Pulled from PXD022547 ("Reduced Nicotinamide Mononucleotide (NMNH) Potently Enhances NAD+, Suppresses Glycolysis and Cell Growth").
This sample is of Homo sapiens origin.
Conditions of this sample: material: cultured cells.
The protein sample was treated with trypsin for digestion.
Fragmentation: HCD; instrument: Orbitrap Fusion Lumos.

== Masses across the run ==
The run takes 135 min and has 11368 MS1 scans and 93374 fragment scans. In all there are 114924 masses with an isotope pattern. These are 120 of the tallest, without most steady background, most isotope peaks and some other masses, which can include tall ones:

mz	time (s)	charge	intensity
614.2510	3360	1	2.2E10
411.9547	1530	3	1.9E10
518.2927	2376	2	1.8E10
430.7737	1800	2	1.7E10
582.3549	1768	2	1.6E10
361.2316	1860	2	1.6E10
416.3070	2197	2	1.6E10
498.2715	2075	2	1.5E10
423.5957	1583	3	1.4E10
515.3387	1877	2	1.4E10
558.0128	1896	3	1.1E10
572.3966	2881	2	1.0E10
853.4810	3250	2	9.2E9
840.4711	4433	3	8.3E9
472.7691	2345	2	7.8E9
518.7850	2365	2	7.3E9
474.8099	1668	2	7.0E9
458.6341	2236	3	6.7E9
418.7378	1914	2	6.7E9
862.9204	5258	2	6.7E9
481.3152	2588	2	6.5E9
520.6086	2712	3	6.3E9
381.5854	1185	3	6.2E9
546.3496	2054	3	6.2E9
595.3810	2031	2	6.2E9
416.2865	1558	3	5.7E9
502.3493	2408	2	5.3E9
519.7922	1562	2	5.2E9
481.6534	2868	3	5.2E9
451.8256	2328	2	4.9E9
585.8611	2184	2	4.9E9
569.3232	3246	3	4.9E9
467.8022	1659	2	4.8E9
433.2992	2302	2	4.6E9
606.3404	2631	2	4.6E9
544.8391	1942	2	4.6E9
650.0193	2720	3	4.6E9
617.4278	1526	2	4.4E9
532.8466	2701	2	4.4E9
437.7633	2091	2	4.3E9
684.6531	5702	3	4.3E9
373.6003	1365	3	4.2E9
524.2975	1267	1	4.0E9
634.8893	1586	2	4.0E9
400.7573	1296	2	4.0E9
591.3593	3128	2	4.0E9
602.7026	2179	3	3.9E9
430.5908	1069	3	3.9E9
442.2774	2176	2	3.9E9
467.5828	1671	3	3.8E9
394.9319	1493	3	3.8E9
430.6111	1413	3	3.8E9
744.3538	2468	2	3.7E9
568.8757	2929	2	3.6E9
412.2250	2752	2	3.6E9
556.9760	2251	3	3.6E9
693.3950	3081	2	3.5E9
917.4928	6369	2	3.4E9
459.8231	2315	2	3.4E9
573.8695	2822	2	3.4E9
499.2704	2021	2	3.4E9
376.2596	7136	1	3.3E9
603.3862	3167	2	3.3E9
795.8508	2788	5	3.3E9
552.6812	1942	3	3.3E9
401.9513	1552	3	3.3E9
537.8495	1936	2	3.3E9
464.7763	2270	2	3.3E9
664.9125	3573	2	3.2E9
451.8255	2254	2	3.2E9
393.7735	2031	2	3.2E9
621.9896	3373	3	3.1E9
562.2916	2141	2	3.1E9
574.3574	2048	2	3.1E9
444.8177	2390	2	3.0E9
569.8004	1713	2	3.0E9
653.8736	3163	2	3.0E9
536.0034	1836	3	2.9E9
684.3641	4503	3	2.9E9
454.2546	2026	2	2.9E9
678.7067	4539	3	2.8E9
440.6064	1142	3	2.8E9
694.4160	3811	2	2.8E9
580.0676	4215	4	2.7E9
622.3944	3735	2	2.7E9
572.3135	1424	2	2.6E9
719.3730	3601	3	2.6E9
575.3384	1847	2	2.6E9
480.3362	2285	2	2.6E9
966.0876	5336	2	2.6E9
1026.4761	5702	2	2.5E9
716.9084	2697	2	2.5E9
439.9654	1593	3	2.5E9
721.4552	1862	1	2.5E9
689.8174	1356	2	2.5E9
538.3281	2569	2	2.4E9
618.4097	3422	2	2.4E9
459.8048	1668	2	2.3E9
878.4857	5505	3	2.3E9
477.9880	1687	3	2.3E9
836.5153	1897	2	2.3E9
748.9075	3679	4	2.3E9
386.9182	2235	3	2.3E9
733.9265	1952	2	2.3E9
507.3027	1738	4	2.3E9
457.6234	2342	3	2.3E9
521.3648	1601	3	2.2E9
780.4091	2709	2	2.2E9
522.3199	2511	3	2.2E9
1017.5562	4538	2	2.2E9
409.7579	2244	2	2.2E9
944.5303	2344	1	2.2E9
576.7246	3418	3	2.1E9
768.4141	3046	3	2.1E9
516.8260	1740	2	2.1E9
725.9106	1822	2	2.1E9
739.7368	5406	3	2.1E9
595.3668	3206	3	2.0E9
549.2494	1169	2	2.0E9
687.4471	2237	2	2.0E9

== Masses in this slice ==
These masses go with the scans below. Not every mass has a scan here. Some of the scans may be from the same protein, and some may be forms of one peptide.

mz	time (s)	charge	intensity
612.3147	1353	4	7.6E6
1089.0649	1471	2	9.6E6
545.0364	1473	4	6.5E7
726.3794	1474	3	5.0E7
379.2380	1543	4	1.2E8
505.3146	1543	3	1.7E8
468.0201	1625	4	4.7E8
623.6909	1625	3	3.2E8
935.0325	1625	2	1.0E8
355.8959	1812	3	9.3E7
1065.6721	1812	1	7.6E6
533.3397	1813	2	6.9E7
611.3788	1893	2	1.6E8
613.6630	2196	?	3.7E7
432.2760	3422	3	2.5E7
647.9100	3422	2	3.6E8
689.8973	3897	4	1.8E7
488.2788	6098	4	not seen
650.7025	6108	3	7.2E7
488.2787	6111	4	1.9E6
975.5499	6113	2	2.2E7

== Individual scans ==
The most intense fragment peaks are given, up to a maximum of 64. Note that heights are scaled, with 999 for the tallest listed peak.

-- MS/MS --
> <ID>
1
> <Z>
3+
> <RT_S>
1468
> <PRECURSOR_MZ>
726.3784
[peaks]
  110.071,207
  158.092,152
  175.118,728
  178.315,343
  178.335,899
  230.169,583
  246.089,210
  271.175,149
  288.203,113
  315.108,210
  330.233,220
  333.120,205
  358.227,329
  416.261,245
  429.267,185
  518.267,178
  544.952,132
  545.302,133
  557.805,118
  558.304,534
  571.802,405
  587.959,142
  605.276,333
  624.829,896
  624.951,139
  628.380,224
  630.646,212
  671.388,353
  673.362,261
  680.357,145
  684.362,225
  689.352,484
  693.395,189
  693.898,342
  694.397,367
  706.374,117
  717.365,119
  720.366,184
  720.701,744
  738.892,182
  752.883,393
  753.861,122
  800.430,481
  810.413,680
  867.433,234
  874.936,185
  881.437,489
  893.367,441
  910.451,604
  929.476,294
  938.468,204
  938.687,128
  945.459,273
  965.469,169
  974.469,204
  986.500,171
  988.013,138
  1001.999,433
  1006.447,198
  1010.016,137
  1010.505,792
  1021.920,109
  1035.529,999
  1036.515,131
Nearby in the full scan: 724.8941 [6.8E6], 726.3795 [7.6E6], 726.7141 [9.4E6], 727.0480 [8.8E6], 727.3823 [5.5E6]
ID: [+229.1629]-QAELEEGRPQHQEQLR
Certainty: 99%
Source protein: Golgi integral membrane protein 4 (GOLIM4, O00461)
What each peak is: 1035.529 (y8) | 624.829 (y10(2+)) | 720.701 (prec-17(3+)) | 175.118 (y1) | 810.413 (y6) | 910.451 (y15(2+)) | 230.169 (tag ion) | 558.304 (b3) | 881.437 (b13(2+)) | 689.352 (y11(2+)) | 800.430 (b5) | 1001.999 (b15(2+)) | 571.802 (b8(2+)) | 752.883 (b11(2+)) | 671.388 (b4) | 358.227 (b1) | 929.476 (b6) | 945.459 (b14(2+)) | 673.362 (y5) | 416.261 (y3) | 684.362 (b10(2+)) | 330.233 (a1) | 110.071 (imm. H) | 938.468 (y7) | 429.267 (b2) | 874.936 (y14(2+)) | 720.366 (prec-18(3+)) | 518.267 (y8(2+)) | 986.500 (b7) | 158.092 (y1-17) | 271.175 (y2-17) | 680.357 (y11-18(2+)) | 545.302 (y4) | 753.861 (y12(2+)) | 288.203 (y2)

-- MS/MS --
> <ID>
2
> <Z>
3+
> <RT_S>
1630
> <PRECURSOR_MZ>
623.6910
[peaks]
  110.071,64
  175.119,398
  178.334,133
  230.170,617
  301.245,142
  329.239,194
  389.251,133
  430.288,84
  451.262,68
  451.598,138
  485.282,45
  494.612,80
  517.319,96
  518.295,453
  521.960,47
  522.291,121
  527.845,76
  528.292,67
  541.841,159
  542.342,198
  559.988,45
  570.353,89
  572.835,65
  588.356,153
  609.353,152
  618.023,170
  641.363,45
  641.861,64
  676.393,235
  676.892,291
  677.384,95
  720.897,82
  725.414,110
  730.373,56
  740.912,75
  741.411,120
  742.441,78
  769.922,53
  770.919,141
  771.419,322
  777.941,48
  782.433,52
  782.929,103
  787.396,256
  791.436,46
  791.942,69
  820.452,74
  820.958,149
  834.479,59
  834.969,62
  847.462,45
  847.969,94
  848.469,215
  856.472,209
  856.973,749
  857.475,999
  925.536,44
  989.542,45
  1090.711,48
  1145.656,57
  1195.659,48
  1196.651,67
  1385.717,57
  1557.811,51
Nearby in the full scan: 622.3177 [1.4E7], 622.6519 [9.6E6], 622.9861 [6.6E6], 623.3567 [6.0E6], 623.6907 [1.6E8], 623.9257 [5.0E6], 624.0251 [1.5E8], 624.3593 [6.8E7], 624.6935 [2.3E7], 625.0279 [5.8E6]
ID: [+229.1629]-VTSAHK[+229.1629]GPDETLR
Certainty: 99%
Source protein: Bifunctional phosphoribosylaminoimidazole carboxylase/phosphoribosylaminoimidazole succinocarboxamide synthetase (PAICS, P22234)
What each peak is: 230.170 (tag ion) | 518.295 (y4) | 175.119 (y1) | 676.892 (b9(2+) iso1) | 787.396 (y7) | 676.393 (b9(2+)) | 542.342 (b6(2+) iso1) | 329.239 (b1) | 618.023 (prec-17(3+)) | 541.841 (b6(2+)) | 588.356 (b4) | 301.245 (a1) | 770.919 (y12(2+)) | 389.251 (y3) | 741.411 (b10(2+) iso1) | 725.414 (b5) | 782.929 (b11-17(2+)) | 517.319 (b3) | 570.353 (b7(2+)) | 430.288 (b2) | 740.912 (b10(2+)) | 791.942 (b11(2+) iso1) | 572.835 (y8(2+)) | 641.861 (y9(2+) iso1) | 110.071 (imm. H) | 730.373 (y6) | 782.433 (b11-18(2+)) | 791.436 (b11(2+)) | 641.363 (y9(2+))

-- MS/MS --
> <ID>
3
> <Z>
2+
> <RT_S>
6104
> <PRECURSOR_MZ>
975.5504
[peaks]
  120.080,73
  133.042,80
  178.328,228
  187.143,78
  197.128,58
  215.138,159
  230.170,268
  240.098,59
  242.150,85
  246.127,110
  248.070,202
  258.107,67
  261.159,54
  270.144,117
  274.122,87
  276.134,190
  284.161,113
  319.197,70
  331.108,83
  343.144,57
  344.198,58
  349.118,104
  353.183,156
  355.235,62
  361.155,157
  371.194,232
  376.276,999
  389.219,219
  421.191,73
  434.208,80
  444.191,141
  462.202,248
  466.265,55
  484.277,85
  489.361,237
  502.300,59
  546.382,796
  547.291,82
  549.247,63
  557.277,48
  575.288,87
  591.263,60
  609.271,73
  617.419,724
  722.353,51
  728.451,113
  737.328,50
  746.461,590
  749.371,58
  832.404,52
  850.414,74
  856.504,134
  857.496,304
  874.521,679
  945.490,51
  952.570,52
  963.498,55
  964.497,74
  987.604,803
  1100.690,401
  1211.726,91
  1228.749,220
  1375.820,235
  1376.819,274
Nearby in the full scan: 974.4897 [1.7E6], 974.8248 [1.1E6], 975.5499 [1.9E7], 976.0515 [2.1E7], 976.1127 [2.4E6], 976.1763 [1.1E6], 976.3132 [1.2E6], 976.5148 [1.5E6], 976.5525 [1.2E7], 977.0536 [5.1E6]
ID: ITSC[+57.0215]IFQLLQEAGIK[+229.1629]
Certainty: 99%
Source protein: Bifunctional phosphoribosylaminoimidazole carboxylase/phosphoribosylaminoimidazole succinocarboxamide synthetase (PAICS, P22234)
What each peak is: 376.276 (y1) | 987.604 (y7) | 546.382 (y3) | 617.419 (y4) | 874.521 (y6) | 746.461 (y5) | 1100.690 (y8) | 857.496 (y6-17) | 1376.819 (y10 iso1) | 230.170 (tag ion) | 462.202 (b4) | 489.361 (y2) | 1375.820 (y10) | 371.194 (internal LQE) | 1228.749 (y9) | 389.219 (internal IFQ) | 248.070 (internal SC[+57.0215]) | 276.134 (internal FQ) | 215.138 (b2) | 361.155 (internal SC[+57.0215]I) | 353.183 (internal LQE-18) | 444.191 (b4-18) | 856.504 (y6-18) | 284.161 (b3-18) | 728.451 (y5-18) | 246.127 (internal C[+57.0215]I-28) | 349.118 (internal TSC[+57.0215]) | 1211.726 (y9-17) | 575.288 (b5) | 274.122 (internal C[+57.0215]I) | 484.277 (internal LLQE) | 242.150 (internal QL) | 331.108 (internal TSC[+57.0215]-18) | 547.291 (a5) | 133.042 (imm. C(cam)) | 434.208 (a4) | 187.143 (a2) | 850.414 (b7) | 421.191 (internal C[+57.0215]IF) | 120.080 (imm. F) | 258.107 (internal QE) | 549.247 (internal C[+57.0215]IFQ) | 355.235 (internal QLL) | 240.098 (internal QE-18) | 502.300 (internal IFQL) | 197.128 (b2-18) | 343.144 (internal SC[+57.0215]I-18) | 963.498 (b8) | 261.159 (internal IF) | 832.404 (b7-18) | 945.490 (b8-18) | 722.353 (b6) | 557.277 (b5-18)

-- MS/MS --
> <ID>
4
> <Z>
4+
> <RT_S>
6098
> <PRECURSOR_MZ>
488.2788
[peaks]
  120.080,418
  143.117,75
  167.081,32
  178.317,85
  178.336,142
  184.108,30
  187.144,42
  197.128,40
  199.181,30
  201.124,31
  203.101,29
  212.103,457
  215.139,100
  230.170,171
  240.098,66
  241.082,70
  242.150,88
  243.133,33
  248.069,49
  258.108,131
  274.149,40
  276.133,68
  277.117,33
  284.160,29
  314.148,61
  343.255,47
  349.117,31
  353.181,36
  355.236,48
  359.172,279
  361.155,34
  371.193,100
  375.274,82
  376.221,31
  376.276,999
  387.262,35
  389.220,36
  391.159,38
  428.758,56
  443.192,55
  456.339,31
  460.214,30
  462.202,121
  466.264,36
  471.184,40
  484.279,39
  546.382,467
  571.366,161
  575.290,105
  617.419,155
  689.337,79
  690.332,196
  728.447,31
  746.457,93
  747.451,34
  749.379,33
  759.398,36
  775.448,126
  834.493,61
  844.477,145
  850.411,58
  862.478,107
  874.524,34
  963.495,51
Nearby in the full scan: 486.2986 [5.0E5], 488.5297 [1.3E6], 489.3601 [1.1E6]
The same neutral mass as scan 3, in a different charge state and at about the same time. Shared peaks include that scan's b5, b7, b8, y1, y3, y4, y5 and y6.
ID: ITSC[+57.0215]IFQLLQEAGIK[+229.1629]
Certainty: 99%
Source protein: Bifunctional phosphoribosylaminoimidazole carboxylase/phosphoribosylaminoimidazole succinocarboxamide synthetase (PAICS, P22234)
What each peak is: 376.276 (y1) | 546.382 (y3) | 120.080 (imm. F) | 230.170 (tag ion) | 617.419 (y4) | 258.108 (internal QE) | 462.202 (b4) | 575.290 (b5) | 215.139 (b2) | 371.193 (internal LQE) | 746.457 (y5) | 242.150 (internal QL) | 276.133 (internal FQ) | 240.098 (internal QE-18) | 850.411 (b7) | 428.758 (y6-18(2+)) | 963.495 (b8) | 248.069 (internal SC[+57.0215]) | 355.236 (internal QLL) | 187.144 (a2) | 197.128 (b2-18) | 484.279 (internal LLQE) | 389.220 (internal IFQ) | 353.181 (internal LQE-18) | 874.524 (y6) | 361.155 (internal SC[+57.0215]I) | 349.117 (internal TSC[+57.0215]) | 728.447 (y5-18) | 284.160 (b3-18)

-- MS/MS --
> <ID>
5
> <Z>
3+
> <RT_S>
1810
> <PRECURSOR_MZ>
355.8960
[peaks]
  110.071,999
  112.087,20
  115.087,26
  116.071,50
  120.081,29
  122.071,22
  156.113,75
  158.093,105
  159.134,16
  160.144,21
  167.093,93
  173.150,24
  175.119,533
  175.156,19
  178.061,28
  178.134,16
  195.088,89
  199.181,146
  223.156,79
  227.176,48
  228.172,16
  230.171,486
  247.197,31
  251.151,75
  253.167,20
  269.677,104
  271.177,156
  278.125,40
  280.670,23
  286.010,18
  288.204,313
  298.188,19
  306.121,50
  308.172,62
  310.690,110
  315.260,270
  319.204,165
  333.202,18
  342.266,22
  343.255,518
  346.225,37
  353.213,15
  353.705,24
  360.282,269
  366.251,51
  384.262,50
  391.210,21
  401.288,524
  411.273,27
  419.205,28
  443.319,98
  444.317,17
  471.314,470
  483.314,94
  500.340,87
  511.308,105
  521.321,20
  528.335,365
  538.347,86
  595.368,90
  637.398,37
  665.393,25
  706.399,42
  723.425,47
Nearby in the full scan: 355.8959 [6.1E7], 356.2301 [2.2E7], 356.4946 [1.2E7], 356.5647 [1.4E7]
ID: [+229.1629]-LQGHLLR
Certainty: 99%
Source protein: Golgi integral membrane protein 4 (GOLIM4, O00461)
What each peak is: 110.071 (imm. H) | 175.119 (y1) | 401.288 (y3) | 343.255 (b1) | 230.171 (tag ion) | 471.314 (b2) | 528.335 (b3) | 288.204 (y2) | 315.260 (a1) | 271.177 (y2-17) | 199.181 (internal LL-28) | 158.093 (y1-17) | 511.308 (b3-17) | 269.677 (y4(2+)) | 443.319 (a2) | 167.093 (internal GH-28) | 595.368 (y5) | 195.088 (internal GH) | 500.340 (a3) | 538.347 (y4) | 223.156 (internal HL-28) | 251.151 (internal HL) | 308.172 (internal GHL) | 384.262 (y3-17) | 227.176 (internal LL) | 723.425 (y6) | 706.399 (y6-17) | 637.398 (a4) | 665.393 (b4) | 353.705 (y6-17(2+)) | 521.321 (y4-17) | 112.087 (imm. R-17) | 298.188 (y5(2+)) | 333.202 (b4(2+))

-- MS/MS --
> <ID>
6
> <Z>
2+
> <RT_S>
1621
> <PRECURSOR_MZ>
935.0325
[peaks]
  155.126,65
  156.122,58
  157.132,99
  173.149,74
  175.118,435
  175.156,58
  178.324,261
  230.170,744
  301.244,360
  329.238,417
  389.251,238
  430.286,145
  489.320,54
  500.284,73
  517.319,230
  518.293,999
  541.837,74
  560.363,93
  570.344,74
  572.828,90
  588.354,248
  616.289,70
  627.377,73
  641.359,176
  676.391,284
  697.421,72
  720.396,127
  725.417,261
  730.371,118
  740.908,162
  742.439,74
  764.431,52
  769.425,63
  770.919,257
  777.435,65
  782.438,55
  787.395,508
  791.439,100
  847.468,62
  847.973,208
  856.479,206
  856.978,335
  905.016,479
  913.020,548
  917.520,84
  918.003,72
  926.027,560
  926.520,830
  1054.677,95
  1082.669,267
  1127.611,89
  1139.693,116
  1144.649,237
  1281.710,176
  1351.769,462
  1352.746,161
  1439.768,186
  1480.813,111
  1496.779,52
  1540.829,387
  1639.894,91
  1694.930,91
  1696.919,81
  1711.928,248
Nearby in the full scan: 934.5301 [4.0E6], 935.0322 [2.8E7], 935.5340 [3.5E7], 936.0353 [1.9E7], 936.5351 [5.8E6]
The same neutral mass as scan 2, at another charge and at about the same time. Shared peaks include scan 2's y1, y3, y4, y6, y7, y8(2+), y9(2+) and y12(2+).
ID: [+229.1629]-VTSAHK[+229.1629]GPDETLR
Certainty: 99%
Source protein: Bifunctional phosphoribosylaminoimidazole carboxylase/phosphoribosylaminoimidazole succinocarboxamide synthetase (PAICS, P22234)
What each peak is: 518.293 (y4) | 926.520 (prec-17(2+)) | 230.170 (tag ion) | 926.027 (prec-18(2+)) | 787.395 (y7) | 1351.769 (b9) | 175.118 (y1) | 329.238 (b1) | 1540.829 (y12) | 301.244 (a1) | 676.391 (b9(2+)) | 1082.669 (b6) | 725.417 (b5) | 770.919 (y12(2+)) | 588.354 (b4) | 389.251 (y3) | 1144.649 (y8) | 517.319 (b3) | 847.973 (b12(2+)) | 1439.768 (y11) | 641.359 (y9(2+)) | 1281.710 (y9) | 740.908 (b10(2+)) | 1352.746 (y10) | 430.286 (b2) | 720.396 (y11(2+)) | 730.371 (y6) | 1139.693 (b7) | 1480.813 (b10) | 791.439 (b11(2+)) | 1054.677 (a6) | 560.363 (a4) | 1694.930 (b12) | 572.828 (y8(2+)) | 1127.611 (y8-17) | 570.344 (b7(2+)) | 541.837 (b6(2+)) | 500.284 (y4-18) | 697.421 (a5) | 616.289 (y5-17) | 782.438 (b11-18(2+)) | 489.320 (a3)

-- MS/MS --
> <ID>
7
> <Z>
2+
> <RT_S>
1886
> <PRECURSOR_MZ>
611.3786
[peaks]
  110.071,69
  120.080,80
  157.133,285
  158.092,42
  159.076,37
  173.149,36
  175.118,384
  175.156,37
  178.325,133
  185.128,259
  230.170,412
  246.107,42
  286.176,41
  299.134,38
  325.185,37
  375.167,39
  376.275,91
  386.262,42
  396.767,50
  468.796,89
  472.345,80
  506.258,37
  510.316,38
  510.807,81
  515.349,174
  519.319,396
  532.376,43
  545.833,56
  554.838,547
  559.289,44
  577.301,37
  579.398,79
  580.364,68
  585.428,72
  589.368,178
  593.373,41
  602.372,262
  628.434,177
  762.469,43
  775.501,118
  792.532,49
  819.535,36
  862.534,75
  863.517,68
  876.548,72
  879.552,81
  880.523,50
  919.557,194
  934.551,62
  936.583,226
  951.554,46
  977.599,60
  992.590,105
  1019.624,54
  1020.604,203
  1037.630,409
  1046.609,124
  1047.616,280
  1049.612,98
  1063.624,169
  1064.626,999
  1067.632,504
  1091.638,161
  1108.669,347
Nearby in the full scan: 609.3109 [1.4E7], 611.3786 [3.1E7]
ID: IATGSFLK[+229.1629]R
Certainty: 99%
Source protein: Bifunctional phosphoribosylaminoimidazole carboxylase/phosphoribosylaminoimidazole succinocarboxamide synthetase (PAICS, P22234)
What each peak is: 554.838 (y8(2+)) | 230.170 (tag ion) | 1037.630 (y7) | 519.319 (y7(2+)) | 175.118 (y1) | 1108.669 (y8) | 157.133 (a2) | 602.372 (prec-18(2+)) | 185.128 (b2) | 936.583 (y6) | 1020.604 (y7-17) | 919.557 (y6-17) | 628.434 (y3-17) | 515.349 (y2-17) | 1091.638 (y8-17) | 775.501 (y4-17) | 468.796 (y6(2+)) | 879.552 (y5) | 510.807 (y7-17(2+)) | 120.080 (imm. F) | 862.534 (y5-17) | 545.833 (y8-18(2+)) | 1019.624 (y7-18) | 396.767 (y4(2+)) | 792.532 (y4) | 559.289 (b6-18) | 532.376 (y2) | 158.092 (y1-17) | 246.107 (internal TGS) | 286.176 (b3) | 510.316 (y7-18(2+)) | 159.076 (internal TG) | 577.301 (b6) | 325.185 (b4-18)

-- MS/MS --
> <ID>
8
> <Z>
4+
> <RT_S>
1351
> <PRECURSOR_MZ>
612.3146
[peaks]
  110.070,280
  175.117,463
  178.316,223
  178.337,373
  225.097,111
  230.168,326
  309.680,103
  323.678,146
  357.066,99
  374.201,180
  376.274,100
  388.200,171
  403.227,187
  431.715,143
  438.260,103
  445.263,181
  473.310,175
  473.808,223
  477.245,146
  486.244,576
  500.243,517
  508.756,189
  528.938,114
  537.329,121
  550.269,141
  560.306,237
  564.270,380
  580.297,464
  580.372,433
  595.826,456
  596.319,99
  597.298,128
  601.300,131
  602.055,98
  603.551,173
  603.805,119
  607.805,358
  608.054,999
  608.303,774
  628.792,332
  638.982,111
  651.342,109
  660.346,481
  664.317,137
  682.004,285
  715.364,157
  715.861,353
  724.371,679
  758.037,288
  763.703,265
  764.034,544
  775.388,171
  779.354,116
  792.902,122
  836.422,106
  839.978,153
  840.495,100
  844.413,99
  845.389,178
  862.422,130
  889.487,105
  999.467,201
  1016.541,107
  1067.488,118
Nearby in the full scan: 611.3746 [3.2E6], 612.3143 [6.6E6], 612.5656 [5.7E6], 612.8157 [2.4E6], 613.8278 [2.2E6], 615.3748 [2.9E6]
ID: [+229.1629]-RMEESHQEATEK[+229.1629]EVER
Certainty: 99%
Source protein: Non-structural maintenance of chromosomes element 4 homolog A (NSMCE4A, Q9NXX6)
What each peak is: 608.054 (prec-17(4+)) | 608.303 (prec-17(4+) iso1) | 724.371 (y10(2+)) | 500.243 (b6(2+)) | 660.346 (y9(2+)) | 175.117 (y1) | 595.826 (y8(2+)) | 564.270 (b7(2+)) | 607.805 (prec-18(4+)) | 715.861 (y10-17(2+)) | 628.792 (b8(2+)) | 230.168 (tag ion) | 758.037 (b15(3+)) | 682.004 (b13(3+)) | 110.070 (imm. H) | 560.306 (y7(2+)) | 999.467 (b6) | 403.227 (y3) | 445.263 (y5(2+)) | 845.389 (b5-17) | 775.388 (b4) | 388.200 (b4(2+)) | 715.364 (y10-18(2+)) | 323.678 (b3(2+)) | 431.715 (b5(2+)) | 664.317 (b9(2+)) | 862.422 (b5) | 792.902 (y11(2+)) | 779.354 (b11(2+)) | 528.938 (y11(3+)) | 225.097 (internal SH) | 638.982 (b12(3+)) | 651.342 (y9-18(2+)) | 836.422 (y12(2+)) | 844.413 (b5-18)

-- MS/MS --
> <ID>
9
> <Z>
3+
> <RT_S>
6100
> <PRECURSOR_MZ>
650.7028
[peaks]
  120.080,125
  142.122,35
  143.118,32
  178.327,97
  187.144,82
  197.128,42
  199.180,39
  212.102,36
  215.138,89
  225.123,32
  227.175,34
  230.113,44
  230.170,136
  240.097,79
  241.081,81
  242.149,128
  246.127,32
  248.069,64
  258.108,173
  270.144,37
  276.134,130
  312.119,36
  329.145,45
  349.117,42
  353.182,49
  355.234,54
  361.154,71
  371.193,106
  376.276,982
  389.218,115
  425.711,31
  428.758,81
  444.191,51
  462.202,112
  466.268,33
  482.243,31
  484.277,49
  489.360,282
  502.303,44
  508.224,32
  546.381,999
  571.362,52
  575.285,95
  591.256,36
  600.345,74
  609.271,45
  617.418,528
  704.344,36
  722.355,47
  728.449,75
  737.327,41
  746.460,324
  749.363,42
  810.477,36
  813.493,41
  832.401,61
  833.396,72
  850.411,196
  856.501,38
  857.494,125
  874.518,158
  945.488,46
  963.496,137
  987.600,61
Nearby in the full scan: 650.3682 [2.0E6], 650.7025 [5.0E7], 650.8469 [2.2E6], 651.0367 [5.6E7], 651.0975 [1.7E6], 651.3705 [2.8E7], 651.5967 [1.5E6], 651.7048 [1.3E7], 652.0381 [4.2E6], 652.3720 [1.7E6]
Same neutral mass as scan 3, at another charge and at about the same time. Shared peaks include scan 3's b8, y1, y2, y3, y4, y5, y6 and y7.
ID: ITSC[+57.0215]IFQLLQEAGIK[+229.1629]
Certainty: 99%
Source protein: Bifunctional phosphoribosylaminoimidazole carboxylase/phosphoribosylaminoimidazole succinocarboxamide synthetase (PAICS, P22234)
What each peak is: 546.381 (y3) | 376.276 (y1) | 617.418 (y4) | 746.460 (y5) | 489.360 (y2) | 850.411 (b7) | 258.108 (internal QE) | 874.518 (y6) | 963.496 (b8) | 230.170 (tag ion) | 276.134 (internal FQ) | 242.149 (internal QL) | 857.494 (y6-17) | 120.080 (imm. F) | 389.218 (internal IFQ) | 462.202 (b4) | 371.193 (internal LQE) | 575.285 (b5) | 215.138 (b2) | 187.144 (a2) | 428.758 (y6-18(2+)) | 240.097 (internal QE-18) | 728.449 (y5-18) | 361.154 (internal SC[+57.0215]I) | 248.069 (internal SC[+57.0215]) | 832.401 (b7-18) | 987.600 (y7) | 355.234 (internal QLL) | 444.191 (b4-18) | 353.182 (internal LQE-18) | 484.277 (internal LLQE) | 722.355 (b6) | 945.488 (b8-18) | 329.145 (internal QEA) | 230.113 (internal QE-28) | 502.303 (internal IFQL) | 197.128 (b2-18) | 349.117 (internal TSC[+57.0215]) | 199.180 (internal LL-28) | 856.501 (y6-18) | 704.344 (b6-18) | 227.175 (internal LL) | 508.224 (internal SC[+57.0215]IF)

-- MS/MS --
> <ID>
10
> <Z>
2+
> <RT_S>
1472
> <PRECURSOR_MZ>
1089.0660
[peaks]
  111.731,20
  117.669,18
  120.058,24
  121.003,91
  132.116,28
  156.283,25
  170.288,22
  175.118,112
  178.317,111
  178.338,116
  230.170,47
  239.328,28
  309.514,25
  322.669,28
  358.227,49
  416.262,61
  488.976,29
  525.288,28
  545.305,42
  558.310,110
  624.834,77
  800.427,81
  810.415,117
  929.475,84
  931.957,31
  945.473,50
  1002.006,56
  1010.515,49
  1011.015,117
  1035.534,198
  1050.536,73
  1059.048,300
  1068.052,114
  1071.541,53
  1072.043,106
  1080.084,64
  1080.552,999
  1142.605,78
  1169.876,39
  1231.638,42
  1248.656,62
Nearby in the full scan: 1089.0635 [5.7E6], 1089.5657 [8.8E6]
Same neutral mass as scan 1, at another charge and at about the same time. Recurring here: that scan's b14(2+), b15(2+), y1, y3, y4, y6, y8 and y10(2+).
ID: [+229.1629]-QAELEEGRPQHQEQLR
Certainty: 99%
Source protein: Golgi integral membrane protein 4 (GOLIM4, O00461)
What each peak is: 1080.552 (prec-17(2+)) | 1035.534 (y8) | 810.415 (y6) | 175.118 (y1) | 558.310 (b3) | 929.475 (b6) | 800.427 (b5) | 1142.605 (b8) | 624.834 (y10(2+)) | 1248.656 (y10) | 416.262 (y3) | 1002.006 (b15(2+)) | 945.473 (b14(2+)) | 358.227 (b1) | 230.170 (tag ion) | 545.305 (y4) | 1231.638 (y10-17)

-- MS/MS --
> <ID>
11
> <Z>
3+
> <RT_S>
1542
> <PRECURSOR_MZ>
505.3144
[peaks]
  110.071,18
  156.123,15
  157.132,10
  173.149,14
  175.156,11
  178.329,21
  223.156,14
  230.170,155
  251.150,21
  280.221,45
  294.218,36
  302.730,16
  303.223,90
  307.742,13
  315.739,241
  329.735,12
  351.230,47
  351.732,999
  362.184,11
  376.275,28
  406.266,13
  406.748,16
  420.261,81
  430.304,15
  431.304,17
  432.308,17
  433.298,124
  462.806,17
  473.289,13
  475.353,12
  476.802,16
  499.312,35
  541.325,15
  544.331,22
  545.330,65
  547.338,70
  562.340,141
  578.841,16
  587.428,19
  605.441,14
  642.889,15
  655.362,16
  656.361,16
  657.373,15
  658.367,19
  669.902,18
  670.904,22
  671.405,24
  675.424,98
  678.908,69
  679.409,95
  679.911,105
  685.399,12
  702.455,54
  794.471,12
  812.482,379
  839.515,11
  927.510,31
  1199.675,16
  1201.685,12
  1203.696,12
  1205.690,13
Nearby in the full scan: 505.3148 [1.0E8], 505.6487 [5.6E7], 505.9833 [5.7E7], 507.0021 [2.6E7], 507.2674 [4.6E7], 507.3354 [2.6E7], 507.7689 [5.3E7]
ID: [+229.1629]-K[+229.1629]N[+0.9840]HLEGK[+229.1629]
Certainty: 99%
Source protein: Bifunctional phosphoribosylaminoimidazole carboxylase/phosphoribosylaminoimidazole succinocarboxamide synthetase (PAICS, P22234)
What each peak is: 351.732 (b2(2+)) | 812.482 (y5) | 230.170 (tag ion) | 562.340 (y3) | 433.298 (y2) | 675.424 (y4) | 420.261 (b3(2+)) | 702.455 (b2) | 294.218 (b1(2+)) | 499.312 (prec-18(3+)) | 927.510 (y6) | 376.275 (y1) | 544.331 (y3-18) | 251.150 (internal HL) | 587.428 (b1) | 110.071 (imm. H) | 476.802 (b4(2+)) | 406.748 (y5(2+)) | 541.325 (b5(2+)) | 223.156 (internal HL-28) | 794.471 (y5-18) | 839.515 (b3)

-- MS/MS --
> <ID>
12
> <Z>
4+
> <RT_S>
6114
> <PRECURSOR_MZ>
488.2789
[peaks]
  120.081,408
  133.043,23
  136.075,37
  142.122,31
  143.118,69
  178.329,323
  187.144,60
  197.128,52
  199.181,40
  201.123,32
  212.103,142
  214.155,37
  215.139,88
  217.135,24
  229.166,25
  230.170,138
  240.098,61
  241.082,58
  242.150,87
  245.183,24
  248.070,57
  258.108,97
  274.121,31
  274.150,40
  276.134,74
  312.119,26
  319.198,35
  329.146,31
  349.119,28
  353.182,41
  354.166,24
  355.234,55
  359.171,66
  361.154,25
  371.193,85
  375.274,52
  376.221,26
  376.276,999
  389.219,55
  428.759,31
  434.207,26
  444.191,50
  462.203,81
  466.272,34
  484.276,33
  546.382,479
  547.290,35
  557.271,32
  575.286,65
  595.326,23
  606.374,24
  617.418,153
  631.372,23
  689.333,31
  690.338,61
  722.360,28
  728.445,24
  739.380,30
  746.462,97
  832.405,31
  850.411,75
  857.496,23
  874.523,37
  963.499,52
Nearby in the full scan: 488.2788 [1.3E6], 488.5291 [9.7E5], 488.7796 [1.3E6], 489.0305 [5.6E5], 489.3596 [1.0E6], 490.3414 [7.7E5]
The same neutral mass as scan 9, at another charge and at about the same time. Shared peaks include that scan's b6, b7, b8, y1, y3, y4, y5 and y6.
ID: ITSC[+57.0215]IFQLLQEAGIK[+229.1629]
Certainty: 99%
Source protein: Bifunctional phosphoribosylaminoimidazole carboxylase/phosphoribosylaminoimidazole succinocarboxamide synthetase (PAICS, P22234)
What each peak is: 376.276 (y1) | 546.382 (y3) | 120.081 (imm. F) | 617.418 (y4) | 230.170 (tag ion) | 746.462 (y5) | 258.108 (internal QE) | 215.139 (b2) | 242.150 (internal QL) | 371.193 (internal LQE) | 462.203 (b4) | 850.411 (b7) | 276.134 (internal FQ) | 575.286 (b5) | 240.098 (internal QE-18) | 187.144 (a2) | 248.070 (internal SC[+57.0215]) | 355.234 (internal QLL) | 389.219 (internal IFQ) | 197.128 (b2-18) | 963.499 (b8) | 444.191 (b4-18) | 353.182 (internal LQE-18) | 214.155 (internal QL-28) | 874.523 (y6) | 547.290 (a5) | 484.276 (internal LLQE) | 557.271 (b5-18) | 329.146 (internal QEA) | 832.405 (b7-18) | 274.121 (internal C[+57.0215]I) | 428.759 (y6-18(2+)) | 722.360 (b6) | 349.119 (internal TSC[+57.0215]) | 434.207 (a4) | 361.154 (internal SC[+57.0215]I) | 728.445 (y5-18) | 245.183 (y2(2+)) | 857.496 (y6-17) | 133.043 (imm. C(cam))

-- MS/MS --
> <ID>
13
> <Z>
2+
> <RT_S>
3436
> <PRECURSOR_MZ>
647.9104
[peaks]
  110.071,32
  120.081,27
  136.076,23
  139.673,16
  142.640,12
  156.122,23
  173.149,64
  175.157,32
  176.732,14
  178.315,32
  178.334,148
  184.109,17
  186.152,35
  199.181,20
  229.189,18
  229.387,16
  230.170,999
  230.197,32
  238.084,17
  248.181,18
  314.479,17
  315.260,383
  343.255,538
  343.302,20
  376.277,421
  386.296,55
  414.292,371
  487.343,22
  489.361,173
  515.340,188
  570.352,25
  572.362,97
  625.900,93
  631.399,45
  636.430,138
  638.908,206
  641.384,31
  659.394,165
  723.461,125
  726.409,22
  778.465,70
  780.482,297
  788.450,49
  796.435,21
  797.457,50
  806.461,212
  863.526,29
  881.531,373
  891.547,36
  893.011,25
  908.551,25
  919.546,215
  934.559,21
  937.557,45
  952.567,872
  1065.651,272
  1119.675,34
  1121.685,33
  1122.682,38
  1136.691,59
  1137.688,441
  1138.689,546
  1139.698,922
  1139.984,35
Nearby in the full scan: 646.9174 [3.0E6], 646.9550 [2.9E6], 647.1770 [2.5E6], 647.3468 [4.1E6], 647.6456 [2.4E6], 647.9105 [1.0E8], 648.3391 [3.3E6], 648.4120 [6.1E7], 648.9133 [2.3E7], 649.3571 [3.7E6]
ID: [+229.1629]-IATGSFLK[+229.1629]
Certainty: 99%
Source protein: Bifunctional phosphoribosylaminoimidazole carboxylase/phosphoribosylaminoimidazole succinocarboxamide synthetase (PAICS, P22234)
What each peak is: 230.170 (tag ion) | 952.567 (y7) | 343.255 (b1) | 376.277 (y1) | 315.260 (a1) | 881.531 (y6) | 414.292 (b2) | 780.482 (y5) | 919.546 (b7) | 806.461 (b6) | 638.908 (prec-18(2+)) | 515.340 (b3) | 489.361 (y2) | 659.394 (b5) | 636.430 (y3) | 723.461 (y4) | 572.362 (b4) | 778.465 (a6) | 386.296 (a2) | 788.450 (b6-18) | 631.399 (a5) | 891.547 (a7) | 641.384 (b5-18) | 863.526 (y6-18) | 120.081 (imm. F) | 487.343 (a3) | 934.559 (y7-18)

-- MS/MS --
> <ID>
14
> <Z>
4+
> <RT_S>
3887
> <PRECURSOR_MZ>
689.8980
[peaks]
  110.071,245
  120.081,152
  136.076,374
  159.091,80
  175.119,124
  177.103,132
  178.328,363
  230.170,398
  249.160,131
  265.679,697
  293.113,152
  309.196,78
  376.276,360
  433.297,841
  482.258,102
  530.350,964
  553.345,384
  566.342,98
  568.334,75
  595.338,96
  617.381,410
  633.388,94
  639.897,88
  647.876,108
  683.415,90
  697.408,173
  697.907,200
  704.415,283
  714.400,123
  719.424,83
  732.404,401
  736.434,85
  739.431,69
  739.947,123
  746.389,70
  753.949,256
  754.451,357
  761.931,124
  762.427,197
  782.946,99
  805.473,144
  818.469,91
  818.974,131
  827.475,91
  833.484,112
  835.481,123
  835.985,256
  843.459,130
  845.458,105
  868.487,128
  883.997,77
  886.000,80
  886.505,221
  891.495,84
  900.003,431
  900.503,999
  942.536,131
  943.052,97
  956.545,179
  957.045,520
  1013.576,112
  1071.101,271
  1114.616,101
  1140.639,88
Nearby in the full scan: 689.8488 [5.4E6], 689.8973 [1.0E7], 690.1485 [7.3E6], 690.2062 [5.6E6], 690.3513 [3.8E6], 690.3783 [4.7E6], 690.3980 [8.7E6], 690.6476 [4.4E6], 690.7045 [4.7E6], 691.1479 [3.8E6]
ID: LYEGK[+229.1629]TK[+229.1629]EVYELLDSPGK[+229.1629]
Certainty: 99%
Source protein: Bifunctional phosphoribosylaminoimidazole carboxylase/phosphoribosylaminoimidazole succinocarboxamide synthetase (PAICS, P22234)
What each peak is: 530.350 (y3) | 433.297 (y2) | 265.679 (y3(2+)) | 900.003 (b11(2+)) | 617.381 (y4) | 732.404 (y5) | 230.170 (tag ion) | 136.076 (imm. Y) | 376.276 (y1) | 754.451 (b9(2+) iso1) | 704.415 (b8(2+)) | 753.949 (b9(2+)) | 956.545 (b12(2+)) | 293.113 (internal YE) | 249.160 (a2) | 714.400 (y5-18) | 835.481 (b10(2+)) | 827.475 (y16(3+)) | 639.897 (b7(2+)) | 891.495 (b11-17(2+)) | 309.196 (y4(2+))

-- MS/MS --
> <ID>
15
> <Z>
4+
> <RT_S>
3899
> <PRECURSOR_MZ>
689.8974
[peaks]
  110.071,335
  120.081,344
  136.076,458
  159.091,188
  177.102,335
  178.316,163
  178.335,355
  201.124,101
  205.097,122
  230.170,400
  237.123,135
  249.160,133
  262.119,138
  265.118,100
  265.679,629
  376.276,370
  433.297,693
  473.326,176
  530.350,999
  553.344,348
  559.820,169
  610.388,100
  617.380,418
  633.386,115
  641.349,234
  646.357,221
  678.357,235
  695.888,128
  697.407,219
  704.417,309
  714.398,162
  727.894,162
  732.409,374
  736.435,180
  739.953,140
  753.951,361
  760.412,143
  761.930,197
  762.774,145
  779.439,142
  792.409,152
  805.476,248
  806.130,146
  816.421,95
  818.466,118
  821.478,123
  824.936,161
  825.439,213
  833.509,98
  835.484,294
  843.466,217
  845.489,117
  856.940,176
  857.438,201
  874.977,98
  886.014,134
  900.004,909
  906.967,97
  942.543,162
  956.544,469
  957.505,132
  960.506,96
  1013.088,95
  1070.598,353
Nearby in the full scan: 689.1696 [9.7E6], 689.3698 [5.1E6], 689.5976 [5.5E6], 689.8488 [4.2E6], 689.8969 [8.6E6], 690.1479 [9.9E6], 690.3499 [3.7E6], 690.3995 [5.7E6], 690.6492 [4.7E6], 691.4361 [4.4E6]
Same precursor as scan 14 and at about the same time. Shared peaks include that scan's b11(2+), b12(2+), y1, y2, y3, y3(2+), y4 and y5.
ID: LYEGK[+229.1629]TK[+229.1629]EVYELLDSPGK[+229.1629]
Certainty: 99%
Source protein: Bifunctional phosphoribosylaminoimidazole carboxylase/phosphoribosylaminoimidazole succinocarboxamide synthetase (PAICS, P22234)
What each peak is: 530.350 (y3) | 900.004 (b11(2+)) | 433.297 (y2) | 265.679 (y3(2+)) | 956.544 (b12(2+)) | 136.076 (imm. Y) | 617.380 (y4) | 230.170 (tag ion) | 732.409 (y5) | 376.276 (y1) | 753.951 (b9(2+)) | 1070.598 (b14(2+)) | 704.417 (b8(2+)) | 835.484 (b10(2+)) | 714.398 (y5-18) | 249.160 (a2) | 845.489 (y6) | 1013.088 (b13(2+))

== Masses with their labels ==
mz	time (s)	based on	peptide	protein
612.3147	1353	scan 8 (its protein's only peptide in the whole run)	[+229.1629]-RMEESHQEATEK[+229.1629]EVER	NSMCE4A (rests on one peptide)
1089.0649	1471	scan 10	[+229.1629]-QAELEEGRPQHQEQLR	GOLIM4
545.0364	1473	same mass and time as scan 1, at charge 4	[+229.1629]-QAELEEGRPQHQEQLR	GOLIM4
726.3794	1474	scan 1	[+229.1629]-QAELEEGRPQHQEQLR	GOLIM4
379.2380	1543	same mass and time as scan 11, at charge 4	[+229.1629]-K[+229.1629]N[+0.9840]HLEGK[+229.1629]	PAICS
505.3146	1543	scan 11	[+229.1629]-K[+229.1629]N[+0.9840]HLEGK[+229.1629]	PAICS
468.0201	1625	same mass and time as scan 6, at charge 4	[+229.1629]-VTSAHK[+229.1629]GPDETLR	PAICS
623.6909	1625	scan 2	[+229.1629]-VTSAHK[+229.1629]GPDETLR	PAICS
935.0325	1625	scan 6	[+229.1629]-VTSAHK[+229.1629]GPDETLR	PAICS
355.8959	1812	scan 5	[+229.1629]-LQGHLLR	GOLIM4
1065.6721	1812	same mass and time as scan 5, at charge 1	[+229.1629]-LQGHLLR	GOLIM4
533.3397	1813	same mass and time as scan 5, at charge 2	[+229.1629]-LQGHLLR	GOLIM4
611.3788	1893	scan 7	IATGSFLK[+229.1629]R	PAICS
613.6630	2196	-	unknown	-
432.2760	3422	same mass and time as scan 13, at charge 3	[+229.1629]-IATGSFLK[+229.1629]	PAICS
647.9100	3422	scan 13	[+229.1629]-IATGSFLK[+229.1629]	PAICS
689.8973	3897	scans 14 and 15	LYEGK[+229.1629]TK[+229.1629]EVYELLDSPGK[+229.1629]	PAICS
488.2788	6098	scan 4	ITSC[+57.0215]IFQLLQEAGIK[+229.1629]	PAICS
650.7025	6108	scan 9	ITSC[+57.0215]IFQLLQEAGIK[+229.1629]	PAICS
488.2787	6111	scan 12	ITSC[+57.0215]IFQLLQEAGIK[+229.1629]	PAICS
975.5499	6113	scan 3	ITSC[+57.0215]IFQLLQEAGIK[+229.1629]	PAICS

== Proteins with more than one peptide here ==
- Scans 1, 5 and 10: 2 peptides of Golgi integral membrane protein 4 (GOLIM4, O00461). These scans cover residues 439-445 and 463-478 of its 696 residues.
- Scans 2, 3, 4, 6, 7, 9, 11, 12, 13, 14 and 15: 6 peptides of Bifunctional phosphoribosylaminoimidazole carboxylase/phosphoribosylaminoimidazole succinocarboxamide synthetase (PAICS, P22234). These scans cover residues 13-30, 47-53, 60-74, 103-111 and 299-311 of its 425 residues.